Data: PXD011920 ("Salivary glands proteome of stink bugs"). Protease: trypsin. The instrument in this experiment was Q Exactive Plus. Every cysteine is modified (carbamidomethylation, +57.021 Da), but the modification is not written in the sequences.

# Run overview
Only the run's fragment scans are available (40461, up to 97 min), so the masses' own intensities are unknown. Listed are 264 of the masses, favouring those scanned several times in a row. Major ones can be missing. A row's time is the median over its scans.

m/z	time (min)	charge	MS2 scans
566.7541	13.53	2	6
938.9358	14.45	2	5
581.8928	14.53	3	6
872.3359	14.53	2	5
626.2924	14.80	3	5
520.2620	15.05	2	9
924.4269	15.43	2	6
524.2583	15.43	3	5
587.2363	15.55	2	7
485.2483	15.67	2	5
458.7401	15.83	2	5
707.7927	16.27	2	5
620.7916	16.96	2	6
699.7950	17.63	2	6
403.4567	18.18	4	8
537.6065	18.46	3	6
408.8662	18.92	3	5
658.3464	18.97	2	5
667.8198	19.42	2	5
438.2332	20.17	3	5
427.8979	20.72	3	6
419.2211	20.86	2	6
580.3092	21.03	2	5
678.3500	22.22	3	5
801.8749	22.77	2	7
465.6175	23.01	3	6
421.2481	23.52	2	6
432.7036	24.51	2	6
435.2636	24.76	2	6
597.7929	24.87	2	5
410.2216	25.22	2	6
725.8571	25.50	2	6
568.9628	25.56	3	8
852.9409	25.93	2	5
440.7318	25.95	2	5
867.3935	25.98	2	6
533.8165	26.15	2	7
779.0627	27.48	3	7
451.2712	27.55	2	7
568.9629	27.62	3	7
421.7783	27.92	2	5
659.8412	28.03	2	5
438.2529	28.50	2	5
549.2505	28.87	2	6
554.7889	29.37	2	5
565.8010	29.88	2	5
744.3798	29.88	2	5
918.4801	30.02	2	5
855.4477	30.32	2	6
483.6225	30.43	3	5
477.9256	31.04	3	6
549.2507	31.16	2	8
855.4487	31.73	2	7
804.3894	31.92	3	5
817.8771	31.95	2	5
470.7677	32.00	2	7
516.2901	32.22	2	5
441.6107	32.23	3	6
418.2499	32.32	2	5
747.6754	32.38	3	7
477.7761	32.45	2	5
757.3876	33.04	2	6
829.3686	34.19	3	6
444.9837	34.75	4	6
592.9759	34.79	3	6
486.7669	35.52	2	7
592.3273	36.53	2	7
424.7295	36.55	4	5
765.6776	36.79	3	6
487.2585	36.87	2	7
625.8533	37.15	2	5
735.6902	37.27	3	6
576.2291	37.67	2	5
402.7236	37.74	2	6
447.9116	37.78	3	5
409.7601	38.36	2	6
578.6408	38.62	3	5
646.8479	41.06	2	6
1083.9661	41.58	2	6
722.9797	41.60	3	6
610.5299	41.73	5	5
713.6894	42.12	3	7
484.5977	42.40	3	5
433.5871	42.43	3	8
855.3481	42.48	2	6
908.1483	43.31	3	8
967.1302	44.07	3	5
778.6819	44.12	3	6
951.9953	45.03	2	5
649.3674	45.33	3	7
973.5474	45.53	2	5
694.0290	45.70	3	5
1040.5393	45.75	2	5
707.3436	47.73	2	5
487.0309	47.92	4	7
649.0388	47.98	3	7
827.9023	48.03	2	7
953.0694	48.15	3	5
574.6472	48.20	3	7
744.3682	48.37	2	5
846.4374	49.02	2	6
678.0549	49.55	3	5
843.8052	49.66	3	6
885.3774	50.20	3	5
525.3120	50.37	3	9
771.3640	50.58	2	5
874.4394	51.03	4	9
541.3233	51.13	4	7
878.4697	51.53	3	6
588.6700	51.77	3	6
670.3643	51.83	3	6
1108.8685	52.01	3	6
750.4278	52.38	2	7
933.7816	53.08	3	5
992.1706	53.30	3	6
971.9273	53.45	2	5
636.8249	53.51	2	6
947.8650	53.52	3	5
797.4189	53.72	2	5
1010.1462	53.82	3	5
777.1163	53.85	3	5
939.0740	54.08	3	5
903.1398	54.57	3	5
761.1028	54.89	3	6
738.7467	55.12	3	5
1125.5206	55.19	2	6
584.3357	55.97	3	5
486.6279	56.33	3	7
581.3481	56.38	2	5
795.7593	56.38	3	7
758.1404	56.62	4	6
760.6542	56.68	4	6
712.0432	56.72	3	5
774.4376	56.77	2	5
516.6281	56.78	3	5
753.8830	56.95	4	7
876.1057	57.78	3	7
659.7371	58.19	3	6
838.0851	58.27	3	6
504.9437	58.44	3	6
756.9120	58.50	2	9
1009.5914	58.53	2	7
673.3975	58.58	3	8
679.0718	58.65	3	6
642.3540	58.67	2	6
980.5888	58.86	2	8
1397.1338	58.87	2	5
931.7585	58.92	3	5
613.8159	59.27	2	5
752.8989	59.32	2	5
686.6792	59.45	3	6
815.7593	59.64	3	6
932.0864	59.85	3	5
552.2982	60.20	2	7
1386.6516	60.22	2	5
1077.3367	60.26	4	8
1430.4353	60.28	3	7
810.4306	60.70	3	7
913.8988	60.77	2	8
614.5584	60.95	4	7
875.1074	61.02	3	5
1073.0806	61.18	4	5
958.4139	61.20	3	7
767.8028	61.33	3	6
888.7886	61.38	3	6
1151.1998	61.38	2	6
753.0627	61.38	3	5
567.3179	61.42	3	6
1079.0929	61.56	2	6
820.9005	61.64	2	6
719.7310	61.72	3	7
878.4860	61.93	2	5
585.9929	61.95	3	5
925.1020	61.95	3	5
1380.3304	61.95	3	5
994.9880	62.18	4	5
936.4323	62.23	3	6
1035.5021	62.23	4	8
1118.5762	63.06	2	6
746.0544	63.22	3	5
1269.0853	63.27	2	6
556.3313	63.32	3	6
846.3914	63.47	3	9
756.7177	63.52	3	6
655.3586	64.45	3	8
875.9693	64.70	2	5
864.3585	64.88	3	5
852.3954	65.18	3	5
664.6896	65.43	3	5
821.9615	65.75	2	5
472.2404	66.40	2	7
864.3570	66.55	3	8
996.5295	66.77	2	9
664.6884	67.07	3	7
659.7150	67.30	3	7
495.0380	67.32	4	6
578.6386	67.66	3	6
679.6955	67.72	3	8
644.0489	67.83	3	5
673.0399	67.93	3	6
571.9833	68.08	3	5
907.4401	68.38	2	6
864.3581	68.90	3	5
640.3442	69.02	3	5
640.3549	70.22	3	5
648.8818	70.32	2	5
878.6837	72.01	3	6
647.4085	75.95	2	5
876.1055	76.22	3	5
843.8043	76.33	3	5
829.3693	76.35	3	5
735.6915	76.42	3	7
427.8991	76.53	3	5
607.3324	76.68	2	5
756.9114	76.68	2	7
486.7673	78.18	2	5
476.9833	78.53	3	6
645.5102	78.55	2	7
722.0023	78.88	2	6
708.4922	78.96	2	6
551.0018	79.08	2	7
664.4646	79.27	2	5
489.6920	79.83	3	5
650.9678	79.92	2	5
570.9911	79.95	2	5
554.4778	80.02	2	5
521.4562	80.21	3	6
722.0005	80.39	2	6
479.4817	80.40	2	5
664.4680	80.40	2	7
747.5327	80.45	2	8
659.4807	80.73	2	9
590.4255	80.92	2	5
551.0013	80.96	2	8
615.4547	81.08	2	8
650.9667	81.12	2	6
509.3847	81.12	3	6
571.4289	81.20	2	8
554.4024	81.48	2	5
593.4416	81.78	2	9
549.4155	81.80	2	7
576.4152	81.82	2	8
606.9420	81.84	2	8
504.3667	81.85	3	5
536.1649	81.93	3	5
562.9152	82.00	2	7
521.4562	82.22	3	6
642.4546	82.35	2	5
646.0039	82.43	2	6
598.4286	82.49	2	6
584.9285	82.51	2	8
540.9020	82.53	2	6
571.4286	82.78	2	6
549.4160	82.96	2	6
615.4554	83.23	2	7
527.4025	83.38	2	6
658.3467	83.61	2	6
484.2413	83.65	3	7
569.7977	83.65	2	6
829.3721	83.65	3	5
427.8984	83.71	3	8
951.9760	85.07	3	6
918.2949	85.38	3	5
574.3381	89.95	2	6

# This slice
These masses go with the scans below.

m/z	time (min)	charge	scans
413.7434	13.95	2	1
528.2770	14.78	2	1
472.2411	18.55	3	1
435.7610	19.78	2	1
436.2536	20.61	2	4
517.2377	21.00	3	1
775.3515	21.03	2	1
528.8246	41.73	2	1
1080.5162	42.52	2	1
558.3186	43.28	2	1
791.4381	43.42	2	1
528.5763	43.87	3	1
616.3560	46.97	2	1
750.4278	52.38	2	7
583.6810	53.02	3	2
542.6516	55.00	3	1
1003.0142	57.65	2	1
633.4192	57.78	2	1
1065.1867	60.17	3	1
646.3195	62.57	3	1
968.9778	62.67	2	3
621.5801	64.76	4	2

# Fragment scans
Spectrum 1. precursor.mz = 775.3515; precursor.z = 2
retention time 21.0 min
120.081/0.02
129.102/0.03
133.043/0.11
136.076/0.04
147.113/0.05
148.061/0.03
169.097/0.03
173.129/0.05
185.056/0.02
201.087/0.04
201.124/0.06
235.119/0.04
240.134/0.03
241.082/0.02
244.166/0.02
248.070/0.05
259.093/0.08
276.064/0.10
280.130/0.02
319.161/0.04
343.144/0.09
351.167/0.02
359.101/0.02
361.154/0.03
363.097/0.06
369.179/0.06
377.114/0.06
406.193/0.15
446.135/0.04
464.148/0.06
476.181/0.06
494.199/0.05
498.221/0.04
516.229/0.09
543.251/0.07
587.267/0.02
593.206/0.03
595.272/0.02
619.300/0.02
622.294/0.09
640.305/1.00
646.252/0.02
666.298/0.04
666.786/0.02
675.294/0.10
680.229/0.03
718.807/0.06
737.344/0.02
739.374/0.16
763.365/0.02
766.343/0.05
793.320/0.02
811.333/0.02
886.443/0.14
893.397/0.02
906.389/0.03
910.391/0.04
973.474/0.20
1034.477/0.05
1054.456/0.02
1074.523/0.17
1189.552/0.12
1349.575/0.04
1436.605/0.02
Annotation:
immonium F: 120.081
y1-H2O: 129.102
immonium C(cam): 133.043
y1: 147.113
a2: 173.129
b2: 201.124
internal PH: 235.119
internal SC: 248.070
internal CD: 276.064
y3: 319.161
b3-H2O: 343.144
internal CDT-H2O: 359.101
b3: 361.154
internal SCD: 363.097
internal CDT: 377.114
y4: 406.193
internal SCDT: 464.148
b4: 476.181
internal PHSGD: 494.199
y5: 543.251
y11^2+: 595.272
y6-H2O: 622.294
y6: 640.305
b6-H2O: 646.252
y12-NH3^2+: 666.786
y12^2+: 675.294
y13^2+: 718.807
y7: 739.374
precursor-H2O^2+: 766.343
b7-H2O: 793.320
b7: 811.333
y8: 886.443
b8: 910.391
y9: 973.474
y10: 1074.523
y11: 1189.552
y12: 1349.575
y13: 1436.605
Peptide matches:
- LSCDTSFVPHSGDK | 99%

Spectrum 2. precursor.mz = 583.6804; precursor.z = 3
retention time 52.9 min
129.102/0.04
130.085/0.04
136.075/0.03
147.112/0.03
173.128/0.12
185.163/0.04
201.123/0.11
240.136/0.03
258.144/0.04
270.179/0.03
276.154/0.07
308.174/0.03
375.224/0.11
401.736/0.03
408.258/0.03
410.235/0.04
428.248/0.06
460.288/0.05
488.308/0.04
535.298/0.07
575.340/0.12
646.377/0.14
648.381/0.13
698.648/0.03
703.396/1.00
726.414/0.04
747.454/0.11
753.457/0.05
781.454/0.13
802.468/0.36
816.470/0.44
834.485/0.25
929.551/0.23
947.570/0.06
Annotation:
y1-H2O: 129.102
y1-NH3: 130.085
y1: 147.112
internal SI-CO: 173.128
internal SI: 201.123
y2-H2O: 258.144
internal GIV: 270.179
y2: 276.154
internal LHG: 308.174
y3: 375.224
y8^2+: 401.736
y4: 488.308
b5: 535.298
y5: 575.340
y6: 646.377
b6: 648.381
y7: 703.396
b7: 747.454
y8: 802.468
b8-H2O: 816.470
b8: 834.485
b9-H2O: 929.551
b9: 947.570
Peptide matches:
- INLHGIVSIVGASLVEK | 99%

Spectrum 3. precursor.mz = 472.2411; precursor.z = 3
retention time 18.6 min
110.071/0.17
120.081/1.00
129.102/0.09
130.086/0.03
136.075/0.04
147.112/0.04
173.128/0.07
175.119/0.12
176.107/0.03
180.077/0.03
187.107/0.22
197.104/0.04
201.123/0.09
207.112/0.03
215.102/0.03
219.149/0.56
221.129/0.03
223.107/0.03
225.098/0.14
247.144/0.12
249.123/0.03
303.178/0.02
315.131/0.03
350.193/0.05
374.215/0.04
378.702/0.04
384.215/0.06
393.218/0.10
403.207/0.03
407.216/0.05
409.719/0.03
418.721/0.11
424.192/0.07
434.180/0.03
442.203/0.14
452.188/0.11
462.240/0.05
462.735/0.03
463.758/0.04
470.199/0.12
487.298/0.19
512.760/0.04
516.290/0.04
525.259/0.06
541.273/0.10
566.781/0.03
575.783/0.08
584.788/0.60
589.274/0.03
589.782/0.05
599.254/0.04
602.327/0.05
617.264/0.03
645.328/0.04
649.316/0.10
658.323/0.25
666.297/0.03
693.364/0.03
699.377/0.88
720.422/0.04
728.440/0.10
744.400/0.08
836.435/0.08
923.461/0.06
Annotation:
immonium H: 110.071
immonium F: 120.081
y1: 175.119
internal SH-CO: 197.104
a2: 219.149
internal SH: 225.098
b2: 247.144
y2: 303.178
y6^2+: 350.193
y3: 374.215
y7-H2O^2+: 409.719
y7^2+: 418.721
y8^2+: 462.240
y4: 487.298
y9^2+: 512.760
y10^2+: 541.273
y11-H2O^2+: 575.783
y11^2+: 584.788
y5: 602.327
y12-H2O^2+: 649.316
y12^2+: 658.323
y6: 699.377
y7: 836.435
y8: 923.461
Peptide matches:
- VFSGTSHPDLAQR | 99%

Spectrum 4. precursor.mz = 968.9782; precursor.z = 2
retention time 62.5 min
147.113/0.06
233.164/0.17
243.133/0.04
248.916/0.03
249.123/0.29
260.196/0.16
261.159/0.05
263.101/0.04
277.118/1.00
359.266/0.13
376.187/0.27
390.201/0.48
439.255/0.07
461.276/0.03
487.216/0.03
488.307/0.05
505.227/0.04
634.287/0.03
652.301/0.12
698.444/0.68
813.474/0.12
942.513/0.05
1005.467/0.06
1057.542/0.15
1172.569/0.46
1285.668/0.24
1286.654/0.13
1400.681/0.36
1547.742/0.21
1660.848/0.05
Annotation:
y1: 147.113
internal LF-CO: 233.164
internal EL: 243.133
a2: 249.123
y2: 260.196
internal LF: 261.159
internal FD: 263.101
b2: 277.118
y3: 359.266
internal LFD: 376.187
b3: 390.201
internal PLEV: 439.255
y4: 488.307
internal ELFD: 505.227
b5-H2O: 634.287
b5: 652.301
y6: 698.444
y7: 813.474
y8: 942.513
y9: 1057.542
y10: 1172.569
y11: 1285.668
y12: 1400.681
y13: 1547.742
y14: 1660.848
Peptide matches:
- FELFDIDDEDPLEVLK | 99%

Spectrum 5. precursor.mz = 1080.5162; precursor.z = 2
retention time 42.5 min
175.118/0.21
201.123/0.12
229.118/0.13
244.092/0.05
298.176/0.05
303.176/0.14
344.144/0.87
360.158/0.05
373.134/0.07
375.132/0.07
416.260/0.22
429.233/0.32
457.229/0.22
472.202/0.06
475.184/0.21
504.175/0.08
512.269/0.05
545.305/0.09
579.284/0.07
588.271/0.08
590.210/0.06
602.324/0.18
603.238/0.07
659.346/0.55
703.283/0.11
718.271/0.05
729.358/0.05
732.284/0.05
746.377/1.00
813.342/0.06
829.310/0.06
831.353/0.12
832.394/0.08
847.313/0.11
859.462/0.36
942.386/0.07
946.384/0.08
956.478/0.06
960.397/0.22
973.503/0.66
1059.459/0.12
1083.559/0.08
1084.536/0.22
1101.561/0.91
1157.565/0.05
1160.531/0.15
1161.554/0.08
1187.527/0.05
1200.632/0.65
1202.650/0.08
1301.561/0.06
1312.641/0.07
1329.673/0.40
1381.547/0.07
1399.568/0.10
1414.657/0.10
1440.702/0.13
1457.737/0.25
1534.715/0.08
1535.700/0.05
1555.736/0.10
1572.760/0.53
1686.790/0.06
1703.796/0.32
Annotation:
y1: 175.118
a2: 201.123
b2: 229.118
internal DQ: 244.092
y2: 303.176
b3: 344.144
internal DIM: 360.158
internal DQE: 373.134
internal MDQ: 375.132
y3: 416.260
a4: 429.233
b4: 457.229
internal DQEV: 472.202
internal DDIM: 475.184
internal MDQE: 504.175
y4: 545.305
b5: 588.271
y5: 602.324
y6: 659.346
y7: 746.377
b7-H2O: 813.342
b7: 831.353
y8: 859.462
b8-H2O: 942.386
y9-NH3: 956.478
b8: 960.397
y9: 973.503
b9: 1059.459
y10-H2O: 1083.559
y10-NH3: 1084.536
y10: 1101.561
b10: 1187.527
y11: 1200.632
b11: 1301.561
y12-NH3: 1312.641
y12: 1329.673
b12: 1414.657
y13-NH3: 1440.702
y13: 1457.737
y14-NH3: 1555.736
y14: 1572.760
y15: 1703.796
Peptide matches:
- IDDIMDQEVQNLSGGELQR | 99%

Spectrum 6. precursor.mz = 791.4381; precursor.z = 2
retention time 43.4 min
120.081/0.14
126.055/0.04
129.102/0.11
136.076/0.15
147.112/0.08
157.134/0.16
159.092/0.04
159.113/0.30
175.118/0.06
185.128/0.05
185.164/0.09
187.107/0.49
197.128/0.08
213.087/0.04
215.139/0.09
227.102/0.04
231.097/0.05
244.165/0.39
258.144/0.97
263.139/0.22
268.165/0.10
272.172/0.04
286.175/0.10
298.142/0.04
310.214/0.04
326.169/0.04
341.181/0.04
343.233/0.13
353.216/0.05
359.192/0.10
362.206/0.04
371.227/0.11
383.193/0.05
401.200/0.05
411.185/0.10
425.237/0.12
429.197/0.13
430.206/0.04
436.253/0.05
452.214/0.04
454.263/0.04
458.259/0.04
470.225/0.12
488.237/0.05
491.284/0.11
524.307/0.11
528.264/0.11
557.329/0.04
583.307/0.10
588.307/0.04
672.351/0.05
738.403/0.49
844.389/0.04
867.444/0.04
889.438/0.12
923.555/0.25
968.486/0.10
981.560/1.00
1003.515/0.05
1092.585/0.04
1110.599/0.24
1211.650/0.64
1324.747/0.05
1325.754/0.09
Annotation:
y1-H2O: 129.102
y1: 147.112
internal AI-CO: 157.134
a2: 159.113
internal AI: 185.128
b2: 187.107
internal IT-H2O: 197.128
internal DP: 213.087
internal IT: 215.139
internal EP: 227.102
internal TE: 231.097
y2: 244.165
b3: 258.144
internal AIT-H2O: 268.165
internal AIT: 286.175
internal PLV: 310.214
y3-H2O: 341.181
a4: 343.233
b4-H2O: 353.216
y3: 359.192
b4: 371.227
internal PLVD: 425.237
internal DVVD: 429.197
b5-H2O: 454.263
y4: 458.259
y9^2+: 491.284
internal PLVDV: 524.307
y5: 557.329
b6-H2O: 583.307
y6: 672.351
y9: 981.560
y10-H2O: 1092.585
y10: 1110.599
y11: 1211.650
Peptide matches:
- SVAITEPLVDVVDPK | 99%

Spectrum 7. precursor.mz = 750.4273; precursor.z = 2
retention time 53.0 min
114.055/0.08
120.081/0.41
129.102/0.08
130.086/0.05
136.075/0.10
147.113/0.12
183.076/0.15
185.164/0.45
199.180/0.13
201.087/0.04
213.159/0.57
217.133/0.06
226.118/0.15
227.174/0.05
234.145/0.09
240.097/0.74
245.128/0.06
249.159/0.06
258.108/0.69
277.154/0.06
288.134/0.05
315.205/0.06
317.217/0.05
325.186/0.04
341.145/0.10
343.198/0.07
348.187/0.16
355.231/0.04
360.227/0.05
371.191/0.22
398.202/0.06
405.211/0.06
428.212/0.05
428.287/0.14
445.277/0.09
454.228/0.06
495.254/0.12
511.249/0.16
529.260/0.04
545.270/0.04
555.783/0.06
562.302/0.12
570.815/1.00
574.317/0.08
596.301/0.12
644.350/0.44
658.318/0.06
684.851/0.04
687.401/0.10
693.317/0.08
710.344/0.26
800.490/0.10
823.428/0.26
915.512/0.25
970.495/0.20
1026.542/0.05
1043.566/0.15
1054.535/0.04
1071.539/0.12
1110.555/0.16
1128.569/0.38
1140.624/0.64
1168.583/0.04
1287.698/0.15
Annotation:
immonium F: 120.081
y1-H2O: 129.102
y1-NH3: 130.086
y1: 147.113
a2: 185.164
internal LL-CO: 199.180
b2: 213.159
internal FP-CO: 217.133
internal PQ: 226.118
internal LL: 227.174
internal EQ-H2O: 240.097
internal FP: 245.128
internal EQ: 258.108
y3: 317.217
internal PQD: 341.145
b3: 360.227
internal LEQ: 371.191
internal LEQG: 428.212
y4: 445.277
internal PQDL: 454.228
y10-NH3^2+: 562.302
y10^2+: 570.815
y5: 574.317
y11^2+: 644.350
y6: 687.401
y7: 800.490
y8: 915.512
y9-NH3: 1026.542
y9: 1043.566
y10: 1140.624
y11: 1287.698
Peptide matches:
- LVFPQDLLEQGLK | 99%

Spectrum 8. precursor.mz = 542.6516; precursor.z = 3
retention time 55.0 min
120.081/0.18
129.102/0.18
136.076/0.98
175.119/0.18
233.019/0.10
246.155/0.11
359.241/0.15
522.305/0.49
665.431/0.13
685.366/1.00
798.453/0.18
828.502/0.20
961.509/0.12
Annotation:
immonium Y: 136.076
y1: 175.119
y2: 246.155
y3: 359.241
y4: 522.305
b6: 665.431
y5: 685.366
y6: 798.453
b7: 828.502
y7: 961.509
Peptide matches:
- KVPVLQYLYYLAR | 99%

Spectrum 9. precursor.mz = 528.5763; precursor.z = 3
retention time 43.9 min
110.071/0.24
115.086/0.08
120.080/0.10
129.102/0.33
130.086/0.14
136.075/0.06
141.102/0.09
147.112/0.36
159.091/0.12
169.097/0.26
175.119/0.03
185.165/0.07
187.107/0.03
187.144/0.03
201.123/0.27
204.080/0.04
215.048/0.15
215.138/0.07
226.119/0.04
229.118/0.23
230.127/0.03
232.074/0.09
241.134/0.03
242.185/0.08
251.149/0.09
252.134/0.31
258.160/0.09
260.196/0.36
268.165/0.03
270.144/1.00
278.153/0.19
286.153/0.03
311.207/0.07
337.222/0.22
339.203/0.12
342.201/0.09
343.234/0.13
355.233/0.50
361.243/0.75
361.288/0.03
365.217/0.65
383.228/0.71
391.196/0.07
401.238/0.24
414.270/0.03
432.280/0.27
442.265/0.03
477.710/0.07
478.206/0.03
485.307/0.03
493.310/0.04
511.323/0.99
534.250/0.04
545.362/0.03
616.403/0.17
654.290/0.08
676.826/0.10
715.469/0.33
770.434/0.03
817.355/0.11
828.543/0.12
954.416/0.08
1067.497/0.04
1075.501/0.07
Annotation:
immonium H: 110.071
immonium F: 120.080
y1-H2O: 129.102
y1-NH3: 130.086
immonium Y: 136.075
y1: 147.112
immonium W: 159.091
a2: 204.080
b2: 232.074
y2: 278.153
y7^2+: 477.710
y8^2+: 534.250
y5: 654.290
y10^2+: 676.826
y6: 817.355
y7: 954.416
y8: 1067.497
Peptide matches:
- ACWVLHYFNDMK | 98%

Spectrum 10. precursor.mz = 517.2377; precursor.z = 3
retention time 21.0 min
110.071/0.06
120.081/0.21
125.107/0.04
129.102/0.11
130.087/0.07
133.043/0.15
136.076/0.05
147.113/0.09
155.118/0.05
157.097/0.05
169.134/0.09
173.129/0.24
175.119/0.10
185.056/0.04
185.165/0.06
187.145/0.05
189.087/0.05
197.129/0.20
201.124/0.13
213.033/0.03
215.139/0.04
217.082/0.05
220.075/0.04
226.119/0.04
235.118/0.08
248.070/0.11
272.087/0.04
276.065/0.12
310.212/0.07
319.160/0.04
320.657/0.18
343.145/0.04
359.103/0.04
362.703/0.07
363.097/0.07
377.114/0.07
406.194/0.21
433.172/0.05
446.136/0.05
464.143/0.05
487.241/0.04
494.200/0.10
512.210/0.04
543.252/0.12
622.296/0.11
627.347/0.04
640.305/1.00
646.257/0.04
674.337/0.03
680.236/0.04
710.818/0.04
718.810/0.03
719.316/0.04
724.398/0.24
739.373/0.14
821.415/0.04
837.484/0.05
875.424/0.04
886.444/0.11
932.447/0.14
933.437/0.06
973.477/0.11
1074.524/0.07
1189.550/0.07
Same neutral mass as scan 1, in a different charge state and at about the same time. Shared peaks include that scan's y5, y6, y7, y8, y9, y10, y11 and y13^2+.
Annotation:
immonium H: 110.071
immonium F: 120.081
y1-H2O: 129.102
y1-NH3: 130.087
immonium C(cam): 133.043
y1: 147.113
internal VP-CO: 169.134
a2: 173.129
internal TS: 189.087
internal VP: 197.129
b2: 201.124
internal DT: 217.082
internal SC-CO: 220.075
internal PH: 235.118
internal SC: 248.070
internal CD: 276.065
y3: 319.160
y6^2+: 320.657
b3-H2O: 343.145
internal CDT-H2O: 359.103
internal SCD: 363.097
internal CDT: 377.114
y4: 406.194
internal SCDT: 464.143
y9^2+: 487.241
internal PHSGD: 494.200
y5: 543.252
y6-H2O: 622.296
y6: 640.305
b6-H2O: 646.257
y13^2+: 718.810
y13^2+ 13C: 719.316
y7: 739.373
y8: 886.444
y9: 973.477
y10: 1074.524
y11: 1189.550
Peptide matches:
- LSCDTSFVPHSGDK | 99%

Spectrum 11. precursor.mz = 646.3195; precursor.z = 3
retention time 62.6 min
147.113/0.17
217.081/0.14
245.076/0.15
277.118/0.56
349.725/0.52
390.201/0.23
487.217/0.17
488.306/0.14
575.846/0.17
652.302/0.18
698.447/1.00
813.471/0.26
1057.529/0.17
Same neutral mass as scan 4, in a different charge state and at about the same time. The peaks in common include scan 4's b2, b3, b5, y1, y4, y6, y7 and y9.
Annotation:
y1: 147.113
internal DE-CO: 217.081
internal DE: 245.076
b2: 277.118
y6^2+: 349.725
b3: 390.201
y4: 488.306
b5: 652.302
y6: 698.447
y7: 813.471
y9: 1057.529
Peptide matches:
- FELFDIDDEDPLEVLK | 99%

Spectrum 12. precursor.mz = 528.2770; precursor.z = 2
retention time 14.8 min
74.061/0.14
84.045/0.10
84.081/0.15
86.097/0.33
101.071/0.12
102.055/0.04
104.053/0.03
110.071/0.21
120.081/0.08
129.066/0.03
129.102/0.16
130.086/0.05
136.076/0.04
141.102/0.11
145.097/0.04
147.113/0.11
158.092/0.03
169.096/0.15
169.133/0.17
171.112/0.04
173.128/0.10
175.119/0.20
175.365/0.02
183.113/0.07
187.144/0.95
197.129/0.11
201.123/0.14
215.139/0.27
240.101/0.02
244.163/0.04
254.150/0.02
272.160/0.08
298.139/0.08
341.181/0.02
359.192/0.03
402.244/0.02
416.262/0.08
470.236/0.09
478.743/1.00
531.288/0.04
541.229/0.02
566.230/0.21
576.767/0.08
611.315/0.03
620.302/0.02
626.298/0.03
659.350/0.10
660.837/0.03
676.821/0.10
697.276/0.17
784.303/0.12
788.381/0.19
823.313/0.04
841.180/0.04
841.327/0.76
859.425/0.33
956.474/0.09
Annotation:
immonium E-H2O: 84.045
immonium L/I: 86.097
immonium Q: 101.071
immonium E: 102.055
y1-NH3: 158.092
a2: 169.133
y1: 175.119
b2: 197.129
internal PAE: 298.139
y3: 416.262
y8-NH3^2+: 470.236
y8^2+: 478.743
y4: 531.288
y5: 659.350
y6: 788.381
y7: 859.425
y8: 956.474
Peptide matches:
- VPAEQDQLR | 99%

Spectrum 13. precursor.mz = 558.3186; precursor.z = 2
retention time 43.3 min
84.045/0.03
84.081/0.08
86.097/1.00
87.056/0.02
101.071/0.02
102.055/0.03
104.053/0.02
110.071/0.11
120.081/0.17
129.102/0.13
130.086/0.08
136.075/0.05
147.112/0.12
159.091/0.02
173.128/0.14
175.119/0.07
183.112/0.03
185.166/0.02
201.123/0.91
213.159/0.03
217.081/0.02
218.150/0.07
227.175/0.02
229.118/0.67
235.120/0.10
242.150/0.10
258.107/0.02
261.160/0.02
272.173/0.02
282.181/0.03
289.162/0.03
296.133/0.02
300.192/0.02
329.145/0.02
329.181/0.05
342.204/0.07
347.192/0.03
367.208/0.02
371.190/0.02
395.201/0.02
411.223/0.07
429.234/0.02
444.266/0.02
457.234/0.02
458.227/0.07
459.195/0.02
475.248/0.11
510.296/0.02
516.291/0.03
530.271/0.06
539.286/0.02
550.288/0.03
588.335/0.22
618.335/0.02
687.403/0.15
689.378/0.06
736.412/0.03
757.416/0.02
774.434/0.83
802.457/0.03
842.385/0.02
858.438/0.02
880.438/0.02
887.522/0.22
Annotation:
immonium E-H2O: 84.045
immonium K-NH3: 84.081
immonium L/I: 86.097
immonium Q: 101.071
immonium E: 102.055
y1-H2O: 129.102
y1-NH3: 130.086
y1: 147.112
internal VL-CO: 185.166
a2: 201.123
internal VL: 213.159
y2: 218.150
internal LI: 227.175
b2: 229.118
internal LQ: 242.150
internal QE: 258.107
internal ISV-H2O: 282.181
internal ISV: 300.192
internal QEA: 329.145
y3-H2O: 329.181
b3: 342.204
y3: 347.192
internal LQE: 371.190
b4-H2O: 411.223
b4: 429.234
y8^2+: 444.266
y4-NH3: 458.227
y4: 475.248
b5-H2O: 510.296
y5: 588.335
y6: 687.403
y7-NH3: 757.416
y7: 774.434
y8: 887.522
Peptide matches:
- DLISVLQEAK | 99%

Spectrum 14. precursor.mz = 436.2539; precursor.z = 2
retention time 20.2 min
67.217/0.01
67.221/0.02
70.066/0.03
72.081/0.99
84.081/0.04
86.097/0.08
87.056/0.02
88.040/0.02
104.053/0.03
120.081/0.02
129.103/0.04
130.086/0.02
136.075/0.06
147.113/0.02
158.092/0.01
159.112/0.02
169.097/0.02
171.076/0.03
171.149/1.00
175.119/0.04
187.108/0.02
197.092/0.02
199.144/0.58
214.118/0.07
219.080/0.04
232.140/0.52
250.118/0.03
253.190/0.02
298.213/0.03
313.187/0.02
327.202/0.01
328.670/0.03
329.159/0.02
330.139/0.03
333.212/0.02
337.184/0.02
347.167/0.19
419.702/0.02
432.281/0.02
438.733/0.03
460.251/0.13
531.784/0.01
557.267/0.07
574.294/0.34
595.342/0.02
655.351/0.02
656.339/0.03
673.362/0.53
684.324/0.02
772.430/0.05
Annotation:
immonium V: 72.081
immonium L/I: 86.097
immonium N: 87.056
y1-NH3: 158.092
a2: 171.149
y1: 175.119
b2: 199.144
internal VN: 214.118
y2: 232.140
b3: 298.213
internal VVN: 313.187
internal VNL: 327.202
y6-NH3^2+: 328.670
y3-H2O: 329.159
y3-NH3: 330.139
y6^2+: 337.184
y3: 347.167
y4: 460.251
y5-NH3: 557.267
y5: 574.294
y6-NH3: 656.339
y6: 673.362
y7: 772.430
Peptide matches:
- VVVNLN[+0.9840]GR | 99%

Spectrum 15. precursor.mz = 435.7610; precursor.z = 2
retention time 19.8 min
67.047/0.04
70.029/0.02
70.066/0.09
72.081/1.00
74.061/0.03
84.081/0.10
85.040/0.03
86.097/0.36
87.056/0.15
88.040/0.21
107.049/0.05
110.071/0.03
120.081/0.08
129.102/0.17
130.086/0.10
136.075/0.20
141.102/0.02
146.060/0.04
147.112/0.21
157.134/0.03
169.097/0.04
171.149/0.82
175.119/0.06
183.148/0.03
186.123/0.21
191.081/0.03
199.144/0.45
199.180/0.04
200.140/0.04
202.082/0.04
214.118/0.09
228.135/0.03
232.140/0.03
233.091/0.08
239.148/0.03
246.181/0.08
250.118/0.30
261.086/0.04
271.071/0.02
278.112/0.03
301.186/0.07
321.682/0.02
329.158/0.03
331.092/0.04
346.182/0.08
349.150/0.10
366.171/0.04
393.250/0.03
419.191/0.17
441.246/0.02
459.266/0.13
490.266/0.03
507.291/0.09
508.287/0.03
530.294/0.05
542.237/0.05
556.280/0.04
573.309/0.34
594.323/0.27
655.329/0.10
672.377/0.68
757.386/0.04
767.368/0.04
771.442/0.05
Against scan 14, the neutral mass is about 0.99 Da lighter. Shared peaks include scan 14's b2, y1 and y2. Moved by the same mass: that scan's y3 to 346.182, y4 to 459.266, y5 to 573.309, y6 to 672.377, y7 to 771.442.
Annotation:
immonium V: 72.081
immonium L/I: 86.097
immonium N: 87.056
a2: 171.149
y1: 175.119
internal VN-CO: 186.123
b2: 199.144
internal NL-CO: 200.140
internal VN: 214.118
internal NL: 228.135
y2: 232.140
y3-NH3: 329.158
y3: 346.182
internal VNLN: 441.246
y4: 459.266
y5-NH3: 556.280
y5: 573.309
y6: 672.377
y7: 771.442
Peptide matches:
- VVVNLNGR | 99%

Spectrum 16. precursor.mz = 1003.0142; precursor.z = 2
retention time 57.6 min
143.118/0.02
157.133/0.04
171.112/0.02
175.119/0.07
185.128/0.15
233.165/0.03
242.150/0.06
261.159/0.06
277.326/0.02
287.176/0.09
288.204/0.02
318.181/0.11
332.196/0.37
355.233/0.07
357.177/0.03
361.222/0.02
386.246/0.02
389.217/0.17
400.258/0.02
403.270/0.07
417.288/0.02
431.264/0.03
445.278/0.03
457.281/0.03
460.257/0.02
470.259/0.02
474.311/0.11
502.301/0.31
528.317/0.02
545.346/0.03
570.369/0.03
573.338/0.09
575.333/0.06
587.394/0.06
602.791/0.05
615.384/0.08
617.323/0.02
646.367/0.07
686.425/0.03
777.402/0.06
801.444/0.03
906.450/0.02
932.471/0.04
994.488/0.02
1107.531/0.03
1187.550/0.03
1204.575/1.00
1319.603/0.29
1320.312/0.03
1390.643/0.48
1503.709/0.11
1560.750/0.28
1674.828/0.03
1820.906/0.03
Annotation:
internal LG-CO: 143.118
a2: 157.133
internal LG: 171.112
b2: 185.128
internal IF-CO: 233.165
internal GIA: 242.150
internal IF: 261.159
y2: 288.204
internal FLG: 318.181
b3: 332.196
internal LGIA: 355.233
internal GIAD: 357.177
a4: 417.288
internal IFLG: 431.264
b4: 445.278
a5: 474.311
b5: 502.301
y4: 575.333
a6: 587.394
y10^2+: 602.791
b6: 615.384
y5: 646.367
b7: 686.425
y6: 777.402
b8: 801.444
y7: 906.450
precursor-NH3^2+: 994.488
y9: 1107.531
y10-NH3: 1187.550
y10: 1204.575
y11: 1319.603
y12: 1390.643
y13: 1503.709
y14: 1560.750
y16: 1820.906
Peptide matches:
- AIFLGIADPNSEMATWVR[+14.0157] | 40%

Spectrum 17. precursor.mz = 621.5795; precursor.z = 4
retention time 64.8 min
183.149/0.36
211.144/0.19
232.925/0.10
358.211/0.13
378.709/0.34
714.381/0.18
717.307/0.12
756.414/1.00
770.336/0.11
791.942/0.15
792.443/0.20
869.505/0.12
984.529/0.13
Annotation: none made
Peptide matches: no confident match

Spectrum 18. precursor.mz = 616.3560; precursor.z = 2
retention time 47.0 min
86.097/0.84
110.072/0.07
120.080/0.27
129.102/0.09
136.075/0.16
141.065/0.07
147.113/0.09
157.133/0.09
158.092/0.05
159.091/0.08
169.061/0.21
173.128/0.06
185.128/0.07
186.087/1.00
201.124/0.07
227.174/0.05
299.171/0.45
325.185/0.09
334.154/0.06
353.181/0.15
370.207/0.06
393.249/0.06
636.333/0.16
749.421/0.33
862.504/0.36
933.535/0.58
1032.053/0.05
Annotation:
immonium L/I: 86.097
immonium F: 120.080
y1-H2O: 129.102
y1: 147.113
internal IA-CO: 157.133
a2: 158.092
b2-NH3: 169.061
internal IA: 185.128
b2: 186.087
internal IL: 227.174
b3: 299.171
b4-NH3: 353.181
b4: 370.207
y3: 393.249
y5: 636.333
y6: 749.421
y7: 862.504
y8: 933.535
Peptide matches:
- ANIAILDQFVK | 99%

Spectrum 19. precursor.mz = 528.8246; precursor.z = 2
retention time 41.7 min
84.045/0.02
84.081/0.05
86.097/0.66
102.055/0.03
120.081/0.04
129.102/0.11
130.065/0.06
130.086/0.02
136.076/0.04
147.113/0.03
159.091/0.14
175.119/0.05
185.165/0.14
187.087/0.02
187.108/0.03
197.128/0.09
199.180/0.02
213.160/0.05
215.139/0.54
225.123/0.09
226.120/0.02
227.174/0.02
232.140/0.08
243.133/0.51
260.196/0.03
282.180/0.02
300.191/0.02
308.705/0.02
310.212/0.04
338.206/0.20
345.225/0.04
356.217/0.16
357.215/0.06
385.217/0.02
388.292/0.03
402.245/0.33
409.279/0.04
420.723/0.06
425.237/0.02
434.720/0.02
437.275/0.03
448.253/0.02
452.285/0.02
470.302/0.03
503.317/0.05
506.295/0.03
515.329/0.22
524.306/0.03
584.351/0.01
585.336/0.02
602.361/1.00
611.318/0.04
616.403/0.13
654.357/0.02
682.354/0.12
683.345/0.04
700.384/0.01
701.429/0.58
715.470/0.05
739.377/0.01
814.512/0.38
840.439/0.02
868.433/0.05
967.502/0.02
Annotation:
immonium E-H2O: 84.045
immonium L/I: 86.097
a1: 102.055
y1: 175.119
internal LV-CO: 185.165
internal VS: 187.108
internal LL-CO: 199.180
internal LV: 213.160
a2: 215.139
b2-H2O: 225.123
internal LL: 227.174
y2: 232.140
b2: 243.133
internal LVS-H2O: 282.180
internal LVS: 300.191
b3-H2O: 338.206
y3: 345.225
b3: 356.217
internal VSLG: 357.215
y4-NH3: 385.217
y4: 402.245
b4-H2O: 437.275
y5: 515.329
b5-H2O: 524.306
y6-H2O: 584.351
y6-NH3: 585.336
y6: 602.361
y7: 701.429
y8: 814.512
Peptide matches:
- ELLVSLGIGR | 99%

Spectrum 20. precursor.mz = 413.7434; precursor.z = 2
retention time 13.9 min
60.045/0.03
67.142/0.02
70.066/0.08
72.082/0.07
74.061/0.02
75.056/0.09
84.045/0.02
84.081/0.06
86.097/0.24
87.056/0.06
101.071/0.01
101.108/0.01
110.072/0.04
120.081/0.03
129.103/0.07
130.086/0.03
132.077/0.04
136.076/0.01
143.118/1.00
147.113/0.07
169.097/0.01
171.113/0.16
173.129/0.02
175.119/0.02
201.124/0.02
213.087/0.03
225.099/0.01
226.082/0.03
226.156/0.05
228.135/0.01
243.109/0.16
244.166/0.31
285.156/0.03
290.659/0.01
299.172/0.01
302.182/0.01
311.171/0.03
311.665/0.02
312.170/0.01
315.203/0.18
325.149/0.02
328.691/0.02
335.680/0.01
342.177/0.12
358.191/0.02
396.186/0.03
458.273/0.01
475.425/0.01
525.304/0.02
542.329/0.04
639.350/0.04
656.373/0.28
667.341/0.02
Annotation:
immonium P: 70.066
immonium V: 72.082
immonium Q-NH3: 84.045
immonium K-NH3: 84.081
immonium L/I: 86.097
immonium N: 87.056
immonium Q: 101.071
immonium K: 101.108
y1-H2O: 129.103
y1-NH3: 130.086
a2: 143.118
y1: 147.113
internal AP: 169.097
b2: 171.113
y2-H2O: 226.156
internal IN: 228.135
internal NQ: 243.109
y2: 244.166
b3: 285.156
internal QVA: 299.172
y3: 315.203
y6^2+: 328.691
internal NQV: 342.177
b4-NH3: 396.186
y5-NH3: 525.304
y5: 542.329
y6-NH3: 639.350
y6: 656.373
Peptide matches:
- GINQVAPK | 95%

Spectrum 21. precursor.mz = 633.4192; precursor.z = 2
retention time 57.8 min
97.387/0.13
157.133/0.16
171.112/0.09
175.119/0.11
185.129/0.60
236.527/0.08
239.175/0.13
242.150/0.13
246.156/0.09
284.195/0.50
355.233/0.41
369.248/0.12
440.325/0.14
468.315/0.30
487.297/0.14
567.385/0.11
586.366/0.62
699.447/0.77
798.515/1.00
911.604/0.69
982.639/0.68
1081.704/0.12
Annotation:
a2: 157.133
internal AV: 171.112
y1: 175.119
b2: 185.129
internal QL: 242.150
y2: 246.156
b3: 284.195
b4: 355.233
a5: 440.325
b5: 468.315
y4: 487.297
b6: 567.385
y5: 586.366
y6: 699.447
y7: 798.515
y8: 911.604
y9: 982.639
y10: 1081.704
Peptide matches:
- LAVALVLVQLAR | 99%

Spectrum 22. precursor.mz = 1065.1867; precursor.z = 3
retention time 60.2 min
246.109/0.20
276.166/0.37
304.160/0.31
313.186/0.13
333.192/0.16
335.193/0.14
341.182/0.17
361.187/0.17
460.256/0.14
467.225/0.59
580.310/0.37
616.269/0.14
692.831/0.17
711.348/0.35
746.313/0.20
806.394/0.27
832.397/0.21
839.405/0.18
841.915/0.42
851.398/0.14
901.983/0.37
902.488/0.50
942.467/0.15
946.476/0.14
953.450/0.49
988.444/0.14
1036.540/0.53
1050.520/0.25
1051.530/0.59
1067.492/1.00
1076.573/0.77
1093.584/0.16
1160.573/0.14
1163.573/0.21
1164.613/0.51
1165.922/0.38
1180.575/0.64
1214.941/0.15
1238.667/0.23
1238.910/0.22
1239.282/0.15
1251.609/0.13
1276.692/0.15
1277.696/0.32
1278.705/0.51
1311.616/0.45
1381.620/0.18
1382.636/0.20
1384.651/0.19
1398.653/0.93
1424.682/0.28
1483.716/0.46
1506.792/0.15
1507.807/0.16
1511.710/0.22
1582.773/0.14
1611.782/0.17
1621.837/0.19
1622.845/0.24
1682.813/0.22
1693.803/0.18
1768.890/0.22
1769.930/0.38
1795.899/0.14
Annotation:
y2: 304.160
internal QAI: 313.186
a4: 333.192
b4: 361.187
b5: 460.256
y3: 467.225
y4: 580.310
b13^2+: 692.831
y5: 711.348
b15^2+: 806.394
y6: 839.405
b16^2+: 841.915
b8: 851.398
y7: 953.450
b9: 988.444
y8: 1067.492
y9: 1180.575
y10: 1311.616
y11-NH3: 1381.620
b13: 1384.651
y11: 1398.653
b14: 1483.716
y13: 1582.773
b15: 1611.782
b16: 1682.813
y14-NH3: 1693.803
b17: 1795.899
Peptide matches:
- GFGVVEFDHPVEAVQAISMLNNQMLYER | 99%

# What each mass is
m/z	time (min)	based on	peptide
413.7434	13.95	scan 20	GINQVAPK
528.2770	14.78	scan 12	VPAEQDQLR
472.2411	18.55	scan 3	VFSGTSHPDLAQR
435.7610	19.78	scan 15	VVVNLNGR
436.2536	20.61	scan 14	VVVNLN[+0.9840]GR
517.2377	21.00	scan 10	LSCDTSFVPHSGDK
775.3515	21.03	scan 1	LSCDTSFVPHSGDK
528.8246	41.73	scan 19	ELLVSLGIGR
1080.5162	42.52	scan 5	IDDIMDQEVQNLSGGELQR
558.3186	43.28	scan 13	DLISVLQEAK
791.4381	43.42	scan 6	SVAITEPLVDVVDPK
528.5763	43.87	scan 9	ACWVLHYFNDMK
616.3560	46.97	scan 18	ANIAILDQFVK
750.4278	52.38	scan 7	LVFPQDLLEQGLK
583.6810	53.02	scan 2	INLHGIVSIVGASLVEK
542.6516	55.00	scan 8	KVPVLQYLYYLAR
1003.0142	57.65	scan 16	AIFLGIADPNSEMATWVR[+14.0157] (only a guess)
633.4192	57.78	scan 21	LAVALVLVQLAR
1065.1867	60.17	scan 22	GFGVVEFDHPVEAVQAISMLNNQMLYER
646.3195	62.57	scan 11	FELFDIDDEDPLEVLK
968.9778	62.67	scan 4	FELFDIDDEDPLEVLK
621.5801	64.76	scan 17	unknown